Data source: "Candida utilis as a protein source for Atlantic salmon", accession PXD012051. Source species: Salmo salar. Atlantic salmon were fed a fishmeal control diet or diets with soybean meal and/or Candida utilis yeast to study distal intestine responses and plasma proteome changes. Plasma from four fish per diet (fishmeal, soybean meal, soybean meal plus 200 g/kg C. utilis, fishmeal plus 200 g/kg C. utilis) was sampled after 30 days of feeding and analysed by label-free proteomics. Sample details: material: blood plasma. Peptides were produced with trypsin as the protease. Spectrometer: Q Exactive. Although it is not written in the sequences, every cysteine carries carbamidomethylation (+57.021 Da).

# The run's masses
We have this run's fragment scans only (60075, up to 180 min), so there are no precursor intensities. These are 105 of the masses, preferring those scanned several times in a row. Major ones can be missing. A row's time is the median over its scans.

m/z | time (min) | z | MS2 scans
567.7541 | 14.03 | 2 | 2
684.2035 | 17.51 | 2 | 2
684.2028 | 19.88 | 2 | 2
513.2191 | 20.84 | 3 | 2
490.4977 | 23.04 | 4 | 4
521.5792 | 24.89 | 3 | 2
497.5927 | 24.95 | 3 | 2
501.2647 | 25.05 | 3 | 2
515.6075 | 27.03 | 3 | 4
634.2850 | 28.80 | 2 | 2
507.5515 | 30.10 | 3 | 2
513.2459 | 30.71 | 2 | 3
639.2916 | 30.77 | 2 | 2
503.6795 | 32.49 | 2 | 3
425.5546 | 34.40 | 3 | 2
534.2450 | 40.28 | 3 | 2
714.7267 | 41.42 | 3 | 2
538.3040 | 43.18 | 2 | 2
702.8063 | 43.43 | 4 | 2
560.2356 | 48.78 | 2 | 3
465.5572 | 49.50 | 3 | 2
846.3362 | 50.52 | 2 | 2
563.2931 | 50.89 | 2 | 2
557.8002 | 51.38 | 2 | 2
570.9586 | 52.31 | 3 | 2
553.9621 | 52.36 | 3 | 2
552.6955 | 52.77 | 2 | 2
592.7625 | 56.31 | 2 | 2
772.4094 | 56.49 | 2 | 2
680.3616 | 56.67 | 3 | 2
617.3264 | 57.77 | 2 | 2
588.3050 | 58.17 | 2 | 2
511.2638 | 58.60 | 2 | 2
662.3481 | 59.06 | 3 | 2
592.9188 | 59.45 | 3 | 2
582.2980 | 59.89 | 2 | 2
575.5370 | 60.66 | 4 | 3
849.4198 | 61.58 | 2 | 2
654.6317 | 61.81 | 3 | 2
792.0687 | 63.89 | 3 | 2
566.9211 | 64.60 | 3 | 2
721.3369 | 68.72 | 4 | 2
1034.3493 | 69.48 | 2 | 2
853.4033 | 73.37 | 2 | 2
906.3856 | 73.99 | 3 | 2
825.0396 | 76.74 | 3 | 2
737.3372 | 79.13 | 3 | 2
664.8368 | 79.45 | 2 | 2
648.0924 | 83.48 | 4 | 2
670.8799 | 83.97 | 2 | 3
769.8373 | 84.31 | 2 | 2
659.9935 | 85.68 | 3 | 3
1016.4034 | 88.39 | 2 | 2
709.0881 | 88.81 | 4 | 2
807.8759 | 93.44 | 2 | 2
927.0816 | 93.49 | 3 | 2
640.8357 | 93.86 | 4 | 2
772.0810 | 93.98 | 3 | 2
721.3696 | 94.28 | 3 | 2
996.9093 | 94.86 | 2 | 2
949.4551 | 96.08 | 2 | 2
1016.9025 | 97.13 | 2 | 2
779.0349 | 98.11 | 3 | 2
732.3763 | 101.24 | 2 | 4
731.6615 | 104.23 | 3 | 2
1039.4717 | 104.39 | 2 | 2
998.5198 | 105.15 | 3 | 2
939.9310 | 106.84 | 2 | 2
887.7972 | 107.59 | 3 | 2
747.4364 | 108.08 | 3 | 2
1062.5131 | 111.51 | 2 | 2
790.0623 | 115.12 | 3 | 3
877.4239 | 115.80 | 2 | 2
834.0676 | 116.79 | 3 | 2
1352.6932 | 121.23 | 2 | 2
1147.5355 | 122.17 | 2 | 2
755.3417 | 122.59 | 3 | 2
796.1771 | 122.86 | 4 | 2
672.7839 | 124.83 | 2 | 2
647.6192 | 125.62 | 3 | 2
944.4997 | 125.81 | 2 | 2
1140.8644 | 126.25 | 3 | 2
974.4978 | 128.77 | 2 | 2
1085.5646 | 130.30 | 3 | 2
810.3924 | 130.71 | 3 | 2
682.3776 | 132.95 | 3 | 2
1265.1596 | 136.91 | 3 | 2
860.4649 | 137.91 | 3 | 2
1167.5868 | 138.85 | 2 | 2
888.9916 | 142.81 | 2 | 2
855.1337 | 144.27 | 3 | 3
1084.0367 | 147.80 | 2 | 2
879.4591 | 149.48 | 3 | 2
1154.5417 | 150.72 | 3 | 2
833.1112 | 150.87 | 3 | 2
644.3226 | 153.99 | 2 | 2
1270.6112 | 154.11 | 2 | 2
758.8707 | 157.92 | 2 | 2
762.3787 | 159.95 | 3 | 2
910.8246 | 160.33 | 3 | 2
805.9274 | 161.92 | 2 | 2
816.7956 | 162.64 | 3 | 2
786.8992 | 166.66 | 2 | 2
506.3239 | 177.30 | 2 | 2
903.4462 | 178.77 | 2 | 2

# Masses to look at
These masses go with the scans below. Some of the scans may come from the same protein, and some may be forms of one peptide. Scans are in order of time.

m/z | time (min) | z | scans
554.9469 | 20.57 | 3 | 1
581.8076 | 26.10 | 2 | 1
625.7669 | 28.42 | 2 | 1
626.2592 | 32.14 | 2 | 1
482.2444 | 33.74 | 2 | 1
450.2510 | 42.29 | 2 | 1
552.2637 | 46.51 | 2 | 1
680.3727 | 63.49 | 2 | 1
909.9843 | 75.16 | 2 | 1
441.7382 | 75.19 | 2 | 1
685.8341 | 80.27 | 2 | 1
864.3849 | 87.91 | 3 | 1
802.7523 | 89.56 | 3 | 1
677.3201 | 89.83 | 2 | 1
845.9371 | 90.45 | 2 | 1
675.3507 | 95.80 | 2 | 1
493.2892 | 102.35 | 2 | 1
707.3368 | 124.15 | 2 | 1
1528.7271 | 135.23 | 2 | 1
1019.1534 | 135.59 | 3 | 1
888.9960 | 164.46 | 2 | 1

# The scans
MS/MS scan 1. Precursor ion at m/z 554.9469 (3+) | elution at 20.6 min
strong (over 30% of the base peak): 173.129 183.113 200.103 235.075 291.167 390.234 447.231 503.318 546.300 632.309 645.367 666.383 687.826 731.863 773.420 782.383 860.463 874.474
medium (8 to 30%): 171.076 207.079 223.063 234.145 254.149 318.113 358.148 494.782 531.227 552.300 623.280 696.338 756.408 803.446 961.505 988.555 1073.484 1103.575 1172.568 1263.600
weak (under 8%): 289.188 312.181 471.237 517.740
Peak annotations: 291.167 -> y3; 390.234 -> y4; 687.826 -> y12-NH3++; 173.129 -> a2; 782.383 -> y14++; 632.309 -> y11++; 731.863 -> y13++; 200.103 -> internal-AQ; 183.113 -> b2-H2O; 503.318 -> y5; 860.463 -> y8; 666.383 -> y6; 494.782 -> y9++; 234.145 -> y2; 1263.600 -> y11; 988.555 -> y9; 696.338 -> y12++; 254.149 -> b3-H2O; 1103.575 -> y10; 552.300 -> y10++; 803.446 -> y7; 358.148 -> internal-GHY; 471.237 -> internal-GHYI
Top candidate: VTAQCDKGHYIVGSK
Assignment confidence: very strong, 99%
Next best: none close
Source protein: C4b-binding protein alpha chain-like isoform X1 (LOC106612146, A0ABM3FA09)
Likely interfering peptide: M(ox)STQVVSGGAR [z=2] - 235.075 -> b2; 447.231 -> y5; 546.300 -> y6; 645.367 -> y7; 874.474 -> y9; 961.505 -> y10

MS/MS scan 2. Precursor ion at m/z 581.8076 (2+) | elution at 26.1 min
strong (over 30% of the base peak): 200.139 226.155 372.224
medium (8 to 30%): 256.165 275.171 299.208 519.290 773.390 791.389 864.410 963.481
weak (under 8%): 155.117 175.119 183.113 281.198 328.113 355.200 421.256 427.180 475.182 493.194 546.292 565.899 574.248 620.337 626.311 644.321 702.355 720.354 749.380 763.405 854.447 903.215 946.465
Peak annotations: 226.155 -> internal-PK; 372.224 -> y3; 200.139 -> b2; 963.481 -> y8; 275.171 -> y2; 864.410 -> y7; 299.208 -> b3; 791.389 -> b7; 519.290 -> y4; 773.390 -> b7-H2O; 281.198 -> b3-H2O; 749.380 -> y6; 183.113 -> b2-NH3; 620.337 -> y5; 355.200 -> y3-NH3; 946.465 -> y8-NH3; 644.321 -> b6; 626.311 -> b6-H2O; 546.292 -> y9++; 493.194 -> internal-DETF
Top candidate: AKVDETFPKQ
Assignment confidence: very strong, 99%
Next best: none close
Source protein: Apolipoprotein C-I (APOC1, B5XE16)

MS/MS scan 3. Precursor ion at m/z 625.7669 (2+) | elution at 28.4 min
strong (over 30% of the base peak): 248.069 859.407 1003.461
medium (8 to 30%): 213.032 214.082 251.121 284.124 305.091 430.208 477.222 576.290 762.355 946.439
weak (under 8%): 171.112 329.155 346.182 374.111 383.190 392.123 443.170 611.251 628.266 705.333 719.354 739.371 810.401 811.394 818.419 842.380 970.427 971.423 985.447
Peak annotations: 859.407 -> y8; 1003.461 -> y10; 248.069 -> b2; 576.290 -> y5; 762.355 -> y7; 305.091 -> b3; 477.222 -> y4; 430.208 -> y8++; 284.124 -> internal-PGE; 946.439 -> y9; 705.333 -> y6; 374.111 -> b4-H2O; 346.182 -> y3; 842.380 -> y8-NH3; 383.190 -> internal-PGEV; 392.123 -> b4; 985.447 -> y10-H2O; 329.155 -> y3-NH3
Top candidate: SCGSPGEVMNGR
Assignment confidence: very strong, 99%
Next best: none close
Source protein: C4b-binding protein alpha chain-like isoform X1 (LOC106612146, A0ABM3FA09)

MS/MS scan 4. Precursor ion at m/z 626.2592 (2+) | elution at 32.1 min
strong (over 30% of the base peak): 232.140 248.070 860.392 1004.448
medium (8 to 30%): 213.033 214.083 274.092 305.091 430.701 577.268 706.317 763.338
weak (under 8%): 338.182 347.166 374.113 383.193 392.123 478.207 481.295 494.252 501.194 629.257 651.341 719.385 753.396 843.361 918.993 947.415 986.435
Compared with scan 3, this peptide measures about 0.98 Da heavier. Recurring here: scan 3's b2, b3 and b4. Moved by the same mass: scan 3's y3 to 347.166, y4 to 478.207, y6 to 706.317, y7 to 763.338, y8 to 860.392.
Peak annotations: 860.392 -> y8; 232.140 -> y2; 1004.448 -> y10; 248.070 -> b2; 763.338 -> y7; 305.091 -> b3; 706.317 -> y6; 430.701 -> y8++; 478.207 -> y4; 947.415 -> y9; 383.193 -> internal-PGEV; 843.361 -> y8-NH3; 347.166 -> y3; 374.113 -> b4-H2O; 392.123 -> b4; 986.435 -> y10-H2O; 629.257 -> internal-PGEVMN(deam)
Top candidate: SCGSPGEVMN(deam)GR
Assignment confidence: very strong, 99%
Next best: none close
Source protein: C4b-binding protein alpha chain-like isoform X1 (LOC106612146, A0ABM3FA09)

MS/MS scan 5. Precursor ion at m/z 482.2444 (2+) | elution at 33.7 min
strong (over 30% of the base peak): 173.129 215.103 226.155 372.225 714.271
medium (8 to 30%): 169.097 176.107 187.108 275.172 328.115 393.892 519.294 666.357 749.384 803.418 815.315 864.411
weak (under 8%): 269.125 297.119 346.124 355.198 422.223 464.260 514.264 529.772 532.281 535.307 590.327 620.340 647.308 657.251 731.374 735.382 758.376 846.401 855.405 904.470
Compared with scan 2, this peptide measures about 199.13 Da lighter. The peaks in common include scan 2's y2, y3, y4, y5, y6 and y7.
Peak annotations: 372.225 -> y3; 226.155 -> internal-PK; 215.103 -> b2; 187.108 -> a2; 275.172 -> y2; 864.411 -> y7; 519.294 -> y4; 328.115 -> internal-DET-H2O; 749.384 -> y6; 355.198 -> y3-NH3; 346.124 -> internal-DET; 620.340 -> y5; 731.374 -> y6-H2O; 846.401 -> y7-H2O
Top candidate: VDETFPKQ
Assignment confidence: very strong, 99%
Next best: none close
Source protein: Apolipoprotein C-I (APOC1, B5XE16)
Likely interfering peptide: ERVEPFVSQAHDTAGQR [z=4] - 514.264 -> b4; 532.281 -> y5; 647.308 -> y6; 855.405 -> y8

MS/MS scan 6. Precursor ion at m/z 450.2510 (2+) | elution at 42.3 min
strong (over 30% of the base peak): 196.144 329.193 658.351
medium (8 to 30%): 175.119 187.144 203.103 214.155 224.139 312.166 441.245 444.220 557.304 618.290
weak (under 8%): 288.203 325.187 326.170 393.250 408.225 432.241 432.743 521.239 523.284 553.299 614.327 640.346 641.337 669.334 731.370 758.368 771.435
Peak annotations: 329.193 -> y3; 658.351 -> y6; 444.220 -> y4; 557.304 -> y5; 175.119 -> y1; 224.139 -> b2-H2O; 214.155 -> a2; 441.245 -> prec-H2O++; 312.166 -> y3-NH3; 326.170 -> b3-NH3; 553.299 -> b5-H2O; 325.187 -> b3-H2O; 771.435 -> y7; 640.346 -> y6-H2O
Top candidate: QLTLDGPR
Assignment confidence: very strong, 99%
Next best: none close
Source protein: C4b-binding protein alpha chain-like isoform X1 (LOC106612146, A0ABM3FA09)

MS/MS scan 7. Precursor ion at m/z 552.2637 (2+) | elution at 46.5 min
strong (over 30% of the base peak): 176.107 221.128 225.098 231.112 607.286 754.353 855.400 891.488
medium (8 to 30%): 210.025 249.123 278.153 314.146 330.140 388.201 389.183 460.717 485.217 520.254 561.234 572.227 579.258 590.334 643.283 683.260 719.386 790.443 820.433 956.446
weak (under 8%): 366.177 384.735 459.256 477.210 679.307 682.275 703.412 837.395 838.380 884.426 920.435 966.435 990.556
Peak annotations: 221.128 -> a2; 607.286 -> y5; 855.400 -> y7; 754.353 -> y6; 231.112 -> b2-H2O; 249.123 -> b2; 330.140 -> internal-SNQ; 956.446 -> y8; 278.153 -> y2; 389.183 -> y3-NH3; 520.254 -> y4; 388.201 -> y3-H2O; 477.210 -> internal-FSNQ; 838.380 -> y7-NH3; 837.395 -> y7-H2O
Top candidate: FTTFSNQMK
Assignment confidence: very strong, 99%
Next best: none close
Source protein: Apolipoprotein C-I (APOC1, B5XE16)

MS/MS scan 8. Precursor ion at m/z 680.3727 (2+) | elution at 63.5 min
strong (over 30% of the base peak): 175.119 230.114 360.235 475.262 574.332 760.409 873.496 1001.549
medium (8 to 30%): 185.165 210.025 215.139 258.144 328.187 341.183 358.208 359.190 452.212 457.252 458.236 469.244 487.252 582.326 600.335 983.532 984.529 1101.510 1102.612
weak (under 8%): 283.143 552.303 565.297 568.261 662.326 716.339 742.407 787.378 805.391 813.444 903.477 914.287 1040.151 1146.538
Peak annotations: 360.235 -> y3; 760.409 -> y6; 475.262 -> y4; 873.496 -> y7; 574.332 -> y5; 175.119 -> y1; 1001.549 -> y8; 230.114 -> internal-TQ; 341.183 -> b4-H2O; 258.144 -> b3; 1102.612 -> y9; 359.190 -> b4; 984.529 -> y8-NH3; 469.244 -> b5-H2O; 458.236 -> y4-NH3; 215.139 -> internal-LT; 457.252 -> y4-H2O; 582.326 -> b6-H2O; 487.252 -> b5; 600.335 -> b6
Top candidate: SGLTQLWVN(deam)GKR
Assignment confidence: very strong, 98%
Next best: none close
Source protein: Pentraxin family member (LOC100136583, P79905)

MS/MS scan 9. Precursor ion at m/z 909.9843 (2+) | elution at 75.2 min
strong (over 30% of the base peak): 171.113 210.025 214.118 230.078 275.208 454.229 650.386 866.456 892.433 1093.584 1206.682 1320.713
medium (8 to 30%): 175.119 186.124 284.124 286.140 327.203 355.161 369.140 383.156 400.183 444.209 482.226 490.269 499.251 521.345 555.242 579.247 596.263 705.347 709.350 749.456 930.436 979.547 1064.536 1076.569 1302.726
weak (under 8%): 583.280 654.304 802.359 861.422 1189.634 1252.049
Peak annotations: 1320.713 -> y11; 1093.584 -> y9; 1206.682 -> y10; 214.118 -> internal-NV; 275.208 -> y2; 230.078 -> internal-DN; 171.113 -> b2; 650.386 -> y5; 521.345 -> y4; 482.226 -> b5-NH3; 400.183 -> b4; 499.251 -> b5; 327.203 -> internal-VNI; 286.140 -> b3; 979.547 -> y8; 596.263 -> b6-NH3; 709.350 -> b7-NH3; 186.124 -> internal-NV-CO; 444.209 -> internal-NTEV; 749.456 -> y6; 1076.569 -> y9-NH3; 383.156 -> b4-NH3
Top candidate: GLDNVNINTEVEFVKK
Assignment confidence: very strong, 99%
Next best: none close
Source protein: Complement C5 isoform X1 (c5, A0A1S3PRG9)

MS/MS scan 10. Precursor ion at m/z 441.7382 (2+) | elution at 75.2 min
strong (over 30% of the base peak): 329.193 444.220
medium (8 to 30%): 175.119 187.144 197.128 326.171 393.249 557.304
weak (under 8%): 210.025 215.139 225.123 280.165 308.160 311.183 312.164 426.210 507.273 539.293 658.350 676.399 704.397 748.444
Compared with scan 6, this peptide measures about 17.03 Da lighter. Shared peaks include that scan's y1, y3, y4, y5 and y6.
Peak annotations: 329.193 -> y3; 444.220 -> y4; 187.144 -> internal-LT-CO; 557.304 -> y5; 326.171 -> b3; 175.119 -> y1; 197.128 -> a2; 658.350 -> y6; 225.123 -> b2; 215.139 -> internal-LT; 312.164 -> y3-NH3; 426.210 -> y4-H2O; 308.160 -> b3-H2O; 539.293 -> y5-H2O; 311.183 -> y3-H2O
Top candidate: (pyro)-QLTLDGPR
Assignment confidence: very strong, 99%
Next best: none close
Source protein: C4b-binding protein alpha chain-like isoform X1 (LOC106612146, A0ABM3FA09)

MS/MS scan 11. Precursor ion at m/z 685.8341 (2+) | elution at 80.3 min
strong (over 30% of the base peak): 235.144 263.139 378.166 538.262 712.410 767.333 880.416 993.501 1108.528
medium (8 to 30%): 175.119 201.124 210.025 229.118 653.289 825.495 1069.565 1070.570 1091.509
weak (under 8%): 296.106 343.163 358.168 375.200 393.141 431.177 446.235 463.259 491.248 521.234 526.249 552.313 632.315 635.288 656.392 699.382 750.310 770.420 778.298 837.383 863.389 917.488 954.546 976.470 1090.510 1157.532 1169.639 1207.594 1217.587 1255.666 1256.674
Peak annotations: 235.144 -> a2; 1108.528 -> y9; 880.416 -> y7; 378.166 -> b3; 538.262 -> y4; 767.333 -> y6; 263.139 -> b2; 993.501 -> y8; 175.119 -> y1; 653.289 -> y5; 229.118 -> internal-DI; 1091.509 -> y9-NH3; 463.259 -> a4; 750.310 -> y6-NH3; 1207.594 -> y10; 375.200 -> y3; 343.163 -> internal-LND; 358.168 -> y3-NH3; 491.248 -> b4; 863.389 -> y7-NH3; 393.141 -> internal-NDY; 1090.510 -> y9-H2O; 521.234 -> y4-NH3; 976.470 -> y8-NH3
Top candidate: YVDILNDYAER
Assignment confidence: very strong, 99%
Next best: none close
Source protein: Complement C5 isoform X1 (c5, A0A1S3PRG9)
Likely interfering peptide: ISVDEIGPQALAR [z=2] - 201.124 -> b2; 712.410 -> y7; 825.495 -> y8; 1069.565 -> y10; 1255.666 -> y12

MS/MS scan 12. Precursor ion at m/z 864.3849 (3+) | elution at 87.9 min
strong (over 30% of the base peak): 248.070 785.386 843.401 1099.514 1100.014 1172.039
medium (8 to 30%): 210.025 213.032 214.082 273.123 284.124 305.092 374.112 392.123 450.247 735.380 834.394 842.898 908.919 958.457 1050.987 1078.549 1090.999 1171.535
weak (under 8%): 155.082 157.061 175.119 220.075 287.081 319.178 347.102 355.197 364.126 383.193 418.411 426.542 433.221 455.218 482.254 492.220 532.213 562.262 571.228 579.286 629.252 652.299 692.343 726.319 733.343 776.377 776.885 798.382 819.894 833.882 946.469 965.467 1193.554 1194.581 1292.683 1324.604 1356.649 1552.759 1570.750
Peak annotations: 785.386 -> y14++; 1100.014 -> y20++ 13C; 1099.514 -> y20++; 248.070 -> b2; 1172.039 -> y22++ 13C; 843.401 -> y15++ 13C; 842.898 -> y15++; 1171.535 -> y22++; 735.380 -> y7; 1078.549 -> y10; 305.092 -> b3; 284.124 -> internal-PGE; 450.247 -> y4; 1050.987 -> y19++; 1090.999 -> y20-NH3++; 392.123 -> b4; 834.394 -> y15-NH3++; 374.112 -> b4-H2O; 383.193 -> internal-PGEV; 220.075 -> a2; 965.467 -> y9; 155.082 -> internal-PG; 175.119 -> y1; 287.081 -> b3-H2O; 579.286 -> y5; 492.220 -> internal-N(deam)GRY; 1356.649 -> y12; 776.885 -> y14-H2O++ 13C; 776.377 -> y14-H2O++; 364.126 -> a4; 433.221 -> y4-NH3; 562.262 -> y5-NH3
Top candidate: SCGSPGEVMN(deam)GRYDLTEGVEFGAR via the M+2 peak
Assignment confidence: strong, 90%
Next best: none close
Source protein: C4b-binding protein alpha chain-like isoform X1 (LOC106612146, A0ABM3FA09)

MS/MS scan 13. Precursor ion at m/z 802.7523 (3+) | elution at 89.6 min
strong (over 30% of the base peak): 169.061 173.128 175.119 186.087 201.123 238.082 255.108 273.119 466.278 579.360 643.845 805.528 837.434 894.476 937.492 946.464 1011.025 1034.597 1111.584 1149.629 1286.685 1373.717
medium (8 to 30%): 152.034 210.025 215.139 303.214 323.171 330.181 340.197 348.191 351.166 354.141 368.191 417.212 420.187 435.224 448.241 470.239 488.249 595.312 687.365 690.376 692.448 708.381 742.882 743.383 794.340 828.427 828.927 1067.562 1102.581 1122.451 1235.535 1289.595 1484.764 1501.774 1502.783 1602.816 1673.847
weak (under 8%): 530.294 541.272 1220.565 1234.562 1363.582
Peak annotations: 255.108 -> b3-H2O; 186.087 -> b2; 1011.025 -> y17++; 937.492 -> y16++; 1373.717 -> y11; 805.528 -> y6; 169.061 -> b2-NH3; 175.119 -> y1; 837.434 -> y14++; 273.119 -> b3; 1149.629 -> y9; 1286.685 -> y10; 1034.597 -> y8; 466.278 -> y3; 579.360 -> y4; 201.123 -> internal-SL; 643.845 -> y10++; 173.128 -> internal-SL-CO; 330.181 -> internal-SLF-H2O; 1602.816 -> y13; 303.214 -> y2; 828.927 -> y14-NH3++; 692.448 -> y5; 368.191 -> b4-H2O; 348.191 -> internal-SLF; 687.365 -> y11++; 828.427 -> y14-H2O++; 743.383 -> y12-NH3++ 13C; 742.882 -> y12-NH3++; 1502.783 -> y12 13C; 1673.847 -> y14; 1067.562 -> y18++; 1501.774 -> y12; 435.224 -> internal-SLFS
Top candidate: GQSLFSLATQSHDNDLLLYKR
Assignment confidence: very strong, 99%
Next best: none close
Source protein: Pentraxin family member (LOC100136583, P79905)

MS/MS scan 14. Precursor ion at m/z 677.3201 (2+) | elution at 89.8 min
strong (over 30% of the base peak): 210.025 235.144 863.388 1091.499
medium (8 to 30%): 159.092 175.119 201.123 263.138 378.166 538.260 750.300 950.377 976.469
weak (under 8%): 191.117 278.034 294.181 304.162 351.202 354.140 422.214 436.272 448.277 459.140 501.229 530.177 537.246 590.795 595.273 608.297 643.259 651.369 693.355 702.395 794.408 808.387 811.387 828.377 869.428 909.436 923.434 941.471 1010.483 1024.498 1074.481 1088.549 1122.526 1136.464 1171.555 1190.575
Relative to scan 11, this peptide measures about 17.03 Da lighter. Recurring here: scan 11's b2, b3, y1 and y4. Shifted by that mass: that scan's y6 to 750.300, y7 to 863.388, y8 to 976.469, y9 to 1091.499, y10 to 1190.575.
Peak annotations: 1091.499 -> y9; 235.144 -> a2; 863.388 -> y7; 378.166 -> b3; 976.469 -> y8; 175.119 -> y1; 538.260 -> y4; 750.300 -> y6; 263.138 -> b2; 1074.481 -> y9-NH3; 304.162 -> y2; 1190.575 -> y10; 537.246 -> y9-H2O++
Top candidate: YVDILN(-nh3)DYAER
Assignment confidence: moderate, 75%
Next best: none close
Source protein: Complement C5 isoform X1 (c5, A0A1S3PRG9), if the peptide is right

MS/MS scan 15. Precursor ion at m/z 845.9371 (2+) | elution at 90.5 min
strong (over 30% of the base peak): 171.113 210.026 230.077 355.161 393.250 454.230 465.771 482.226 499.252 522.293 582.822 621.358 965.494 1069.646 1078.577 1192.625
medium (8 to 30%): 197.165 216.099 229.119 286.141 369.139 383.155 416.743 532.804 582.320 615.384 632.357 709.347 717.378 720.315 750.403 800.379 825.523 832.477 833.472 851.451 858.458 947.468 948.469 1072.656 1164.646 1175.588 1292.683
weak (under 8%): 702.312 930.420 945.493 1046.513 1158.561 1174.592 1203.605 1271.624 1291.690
Relative to scan 9, the neutral mass is about 128.09 Da lighter. Recurring here: that scan's b2, b3 and b5. Moved by the same mass: that scan's y4 to 393.250 (y3 here), y5 to 522.293 (y4 here), y6 to 621.358 (y5 here), y8 to 851.451 (y7 here), y9 to 965.494 (y8 here).
Peak annotations: 1192.625 -> y10; 965.494 -> y8; 393.250 -> y3; 522.293 -> y4; 230.077 -> internal-DN; 1078.577 -> y9; 171.113 -> b2; 621.358 -> y5; 482.226 -> b5-NH3; 499.252 -> b5; 286.141 -> b3; 851.451 -> y7; 229.119 -> internal-LD; 948.469 -> y8-NH3; 216.099 -> internal-NT; 383.155 -> b4-NH3; 1175.588 -> y10-NH3; 750.403 -> y6; 709.347 -> b7-NH3; 1291.690 -> y11
Top candidate: GLDNVNINTEVEFVK
Assignment confidence: very strong, 99%
Next best: none close
Source protein: Complement C5 isoform X1 (c5, A0A1S3PRG9)

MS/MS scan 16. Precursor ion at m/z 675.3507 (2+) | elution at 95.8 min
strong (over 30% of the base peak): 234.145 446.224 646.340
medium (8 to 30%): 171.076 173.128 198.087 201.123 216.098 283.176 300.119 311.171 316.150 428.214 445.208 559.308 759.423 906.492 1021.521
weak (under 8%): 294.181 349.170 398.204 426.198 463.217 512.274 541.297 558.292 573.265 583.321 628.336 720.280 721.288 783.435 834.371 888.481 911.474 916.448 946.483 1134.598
Peak annotations: 446.224 -> y4; 234.145 -> y2; 646.340 -> y6; 216.098 -> b3; 759.423 -> y7; 173.128 -> internal-SL-CO; 316.150 -> internal-SLD; 1021.521 -> y9; 906.492 -> y8; 201.123 -> internal-SL; 428.214 -> y4-H2O; 559.308 -> y5; 198.087 -> b3-H2O; 300.119 -> internal-PDS; 311.171 -> b4-H2O; 349.170 -> y3; 426.198 -> b5-H2O; 463.217 -> internal-SLDF; 573.265 -> b6-H2O; 1134.598 -> y10; 541.297 -> y5-H2O; 888.481 -> y8-H2O; 628.336 -> y6-H2O
Top candidate: GASLDFISLPDSK
Assignment confidence: very strong, 99%
Next best: none close
Source protein: Pentraxin family member (LOC100136583, P79905)

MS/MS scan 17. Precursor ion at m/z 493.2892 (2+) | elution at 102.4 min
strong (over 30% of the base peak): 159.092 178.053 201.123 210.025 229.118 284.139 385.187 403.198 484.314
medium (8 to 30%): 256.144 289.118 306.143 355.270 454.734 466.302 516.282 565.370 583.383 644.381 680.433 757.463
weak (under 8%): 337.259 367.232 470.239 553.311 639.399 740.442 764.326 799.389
Peak annotations: 284.139 -> internal-PW; 201.123 -> a2; 403.198 -> y3; 229.118 -> b2; 159.092 -> immonium W; 385.187 -> y3-H2O; 484.314 -> internal-ELKL; 256.144 -> internal-PW-CO; 565.370 -> b5-H2O; 516.282 -> y4; 306.143 -> y2; 583.383 -> b5; 680.433 -> b6; 757.463 -> y6; 644.381 -> y5; 355.270 -> internal-LKL; 740.442 -> y6-NH3
Top candidate: VELKLPWT
Assignment confidence: very strong, 99%
Next best: none close
Source protein: C4b-binding protein alpha chain-like isoform X1 (LOC106612146, A0ABM3FA09)

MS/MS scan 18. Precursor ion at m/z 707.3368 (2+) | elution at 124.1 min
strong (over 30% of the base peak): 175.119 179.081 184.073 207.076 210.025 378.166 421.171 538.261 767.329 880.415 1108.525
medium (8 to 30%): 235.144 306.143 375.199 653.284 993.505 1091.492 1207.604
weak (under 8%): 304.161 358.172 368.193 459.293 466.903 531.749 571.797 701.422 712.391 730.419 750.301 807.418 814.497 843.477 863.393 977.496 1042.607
Relative to scan 11, this peptide measures about 43.01 Da heavier. Recurring here: that scan's y3, y4, y5, y6, y7, y8, y9 and y10. Moved by the same mass: that scan's b2 to 306.143, b3 to 421.171.
Peak annotations: 207.076 -> b1; 880.415 -> y7; 179.081 -> a1; 538.261 -> y4; 1108.525 -> y9; 767.329 -> y6; 421.171 -> b3; 175.119 -> y1; 993.505 -> y8; 1207.604 -> y10; 306.143 -> b2; 375.199 -> y3; 653.284 -> y5; 1091.492 -> y9-NH3; 750.301 -> y6-NH3; 863.393 -> y7-NH3; 304.161 -> y2; 358.172 -> y3-NH3
Top candidate: (carb)-YVDILNDYAER
Assignment confidence: strong, 85%
Next best: none close
Source protein: Complement C5 isoform X1 (c5, A0A1S3PRG9)

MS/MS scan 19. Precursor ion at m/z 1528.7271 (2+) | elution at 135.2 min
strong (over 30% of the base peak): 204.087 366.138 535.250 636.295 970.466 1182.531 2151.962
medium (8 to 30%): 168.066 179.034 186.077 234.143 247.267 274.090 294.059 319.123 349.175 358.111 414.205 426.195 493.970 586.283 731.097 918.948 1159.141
Peak annotations: 970.466 -> y15++; 1182.531 -> y9; 535.250 -> y4; 636.295 -> y5; 2151.962 -> y17; 426.195 -> b5-H2O; 234.143 -> y2; 349.175 -> y3
Top candidate: GASLDFISLPDSKNEWISICWTWDSK via the M+1 peak
Assignment confidence: strong, 90%
Next best: none close
Source protein: Pentraxin family member (LOC100136583, P79905)

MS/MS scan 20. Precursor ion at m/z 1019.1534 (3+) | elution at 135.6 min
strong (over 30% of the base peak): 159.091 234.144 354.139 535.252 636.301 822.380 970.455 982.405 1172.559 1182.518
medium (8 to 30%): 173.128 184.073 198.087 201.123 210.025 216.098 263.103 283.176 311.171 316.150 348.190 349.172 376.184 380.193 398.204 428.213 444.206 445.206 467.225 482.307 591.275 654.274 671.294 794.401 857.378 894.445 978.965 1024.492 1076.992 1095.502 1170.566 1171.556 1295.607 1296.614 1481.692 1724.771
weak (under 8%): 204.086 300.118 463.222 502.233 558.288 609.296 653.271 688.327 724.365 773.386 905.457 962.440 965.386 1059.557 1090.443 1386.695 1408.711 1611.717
Compared with scan 16, this peptide measures about 1705.75 Da heavier. Shared peaks include that scan's b3, y2 and y3.
Peak annotations: 1182.518 -> y9; 982.405 -> y7; 636.301 -> y5; 535.252 -> y4; 970.455 -> y15++; 234.144 -> y2; 822.380 -> y6; 159.091 -> immonium W; 316.150 -> internal-SLD; 201.123 -> internal-SL; 445.206 -> internal-DSKN; 1296.614 -> y10 13C; 216.098 -> b3; 349.172 -> y3; 1295.607 -> y10; 428.213 -> internal-PDSK; 173.128 -> internal-SL-CO; 1481.692 -> y11; 1095.502 -> y8; 376.184 -> internal-LDF; 311.171 -> b4-H2O; 591.275 -> b6; 198.087 -> b3-H2O; 263.103 -> internal-DF; 444.206 -> b5; 1724.771 -> y13; 348.190 -> internal-FIS; 300.118 -> internal-PDS; 463.222 -> internal-SLDF; 965.386 -> y7-NH3; 773.386 -> b8-H2O
Top candidate: GASLDFISLPDSKNEWISICWTWDSK
Assignment confidence: very strong, 99%
Next best: none close
Source protein: Pentraxin family member (LOC100136583, P79905)

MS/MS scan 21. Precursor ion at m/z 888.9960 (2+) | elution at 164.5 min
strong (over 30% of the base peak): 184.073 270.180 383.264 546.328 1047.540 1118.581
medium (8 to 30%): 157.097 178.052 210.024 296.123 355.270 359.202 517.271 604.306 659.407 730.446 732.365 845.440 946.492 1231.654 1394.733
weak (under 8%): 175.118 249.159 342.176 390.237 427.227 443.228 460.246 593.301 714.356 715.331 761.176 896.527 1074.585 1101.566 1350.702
Peak annotations: 270.180 -> b2; 383.264 -> b3; 546.328 -> b4; 359.202 -> y3; 1231.654 -> y12; 157.097 -> b1; 1394.733 -> y13; 355.270 -> a3; 342.176 -> y3-NH3; 175.118 -> y1; 390.237 -> internal-LIY
Top candidate: (carb)-LLIYKASTLESGVPSR
Assignment confidence: weak, 40%
Next best: none close

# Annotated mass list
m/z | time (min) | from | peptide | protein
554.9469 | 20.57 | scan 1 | VTAQCDKGHYIVGSK | C4b-binding protein alpha chain-like isoform X1 (A0ABM3FA09)
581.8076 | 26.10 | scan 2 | AKVDETFPKQ | APOC1
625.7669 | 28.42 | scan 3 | SCGSPGEVMNGR | C4b-binding protein alpha chain-like isoform X1 (A0ABM3FA09)
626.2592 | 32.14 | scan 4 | SCGSPGEVMN(deam)GR | C4b-binding protein alpha chain-like isoform X1 (A0ABM3FA09)
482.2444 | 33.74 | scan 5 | VDETFPKQ | APOC1
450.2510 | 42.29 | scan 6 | QLTLDGPR | C4b-binding protein alpha chain-like isoform X1 (A0ABM3FA09)
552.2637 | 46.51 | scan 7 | FTTFSNQMK | APOC1
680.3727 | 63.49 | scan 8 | SGLTQLWVN(deam)GKR | Pentraxin family member (P79905)
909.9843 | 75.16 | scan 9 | GLDNVNINTEVEFVKK | Complement C5 isoform X1 (A0A1S3PRG9)
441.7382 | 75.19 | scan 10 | (pyro)-QLTLDGPR | C4b-binding protein alpha chain-like isoform X1 (A0ABM3FA09)
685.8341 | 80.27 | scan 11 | YVDILNDYAER | Complement C5 isoform X1 (A0A1S3PRG9)
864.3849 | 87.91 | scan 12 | SCGSPGEVMN(deam)GRYDLTEGVEFGAR via the M+2 peak | C4b-binding protein alpha chain-like isoform X1 (A0ABM3FA09)
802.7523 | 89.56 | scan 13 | GQSLFSLATQSHDNDLLLYKR | Pentraxin family member (P79905)
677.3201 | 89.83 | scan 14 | YVDILN(-nh3)DYAER (uncertain) | Complement C5 isoform X1 (A0A1S3PRG9), if the peptide is right
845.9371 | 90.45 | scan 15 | GLDNVNINTEVEFVK | Complement C5 isoform X1 (A0A1S3PRG9)
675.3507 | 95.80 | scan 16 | GASLDFISLPDSK | Pentraxin family member (P79905)
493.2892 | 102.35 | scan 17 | VELKLPWT | C4b-binding protein alpha chain-like isoform X1 (A0ABM3FA09)
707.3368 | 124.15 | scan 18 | (carb)-YVDILNDYAER | Complement C5 isoform X1 (A0A1S3PRG9)
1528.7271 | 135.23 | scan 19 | GASLDFISLPDSKNEWISICWTWDSK via the M+1 peak | Pentraxin family member (P79905)
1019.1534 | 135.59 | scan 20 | GASLDFISLPDSKNEWISICWTWDSK | Pentraxin family member (P79905)
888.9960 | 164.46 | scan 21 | (carb)-LLIYKASTLESGVPSR (only a guess) | -

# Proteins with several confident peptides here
- Scans 1, 3, 4, 6, 10, 12 and 17: 5 peptides of C4b-binding protein alpha chain-like isoform X1 (LOC106612146, A0ABM3FA09). These scans cover residues 90-128, 181-188 and 305-312 of its 313 residues.
- Scans 2, 5 and 7: 3 peptides of Apolipoprotein C-I (APOC1, B5XE16). These scans cover residues 31-39 and 78-87 of its 88 residues.
- Scans 8, 13, 16, 19 and 20: 4 peptides of Pentraxin family member (LOC100136583, P79905). These scans cover residues 70-90 and 101-138 of its 236 residues.
- Scans 9, 11, 15 and 18: 3 peptides of Complement C5 isoform X1 (c5, A0A1S3PRG9). These scans cover residues 1603-1618 and 1676-1686 of its 1692 residues. Scan 14 may belong here too.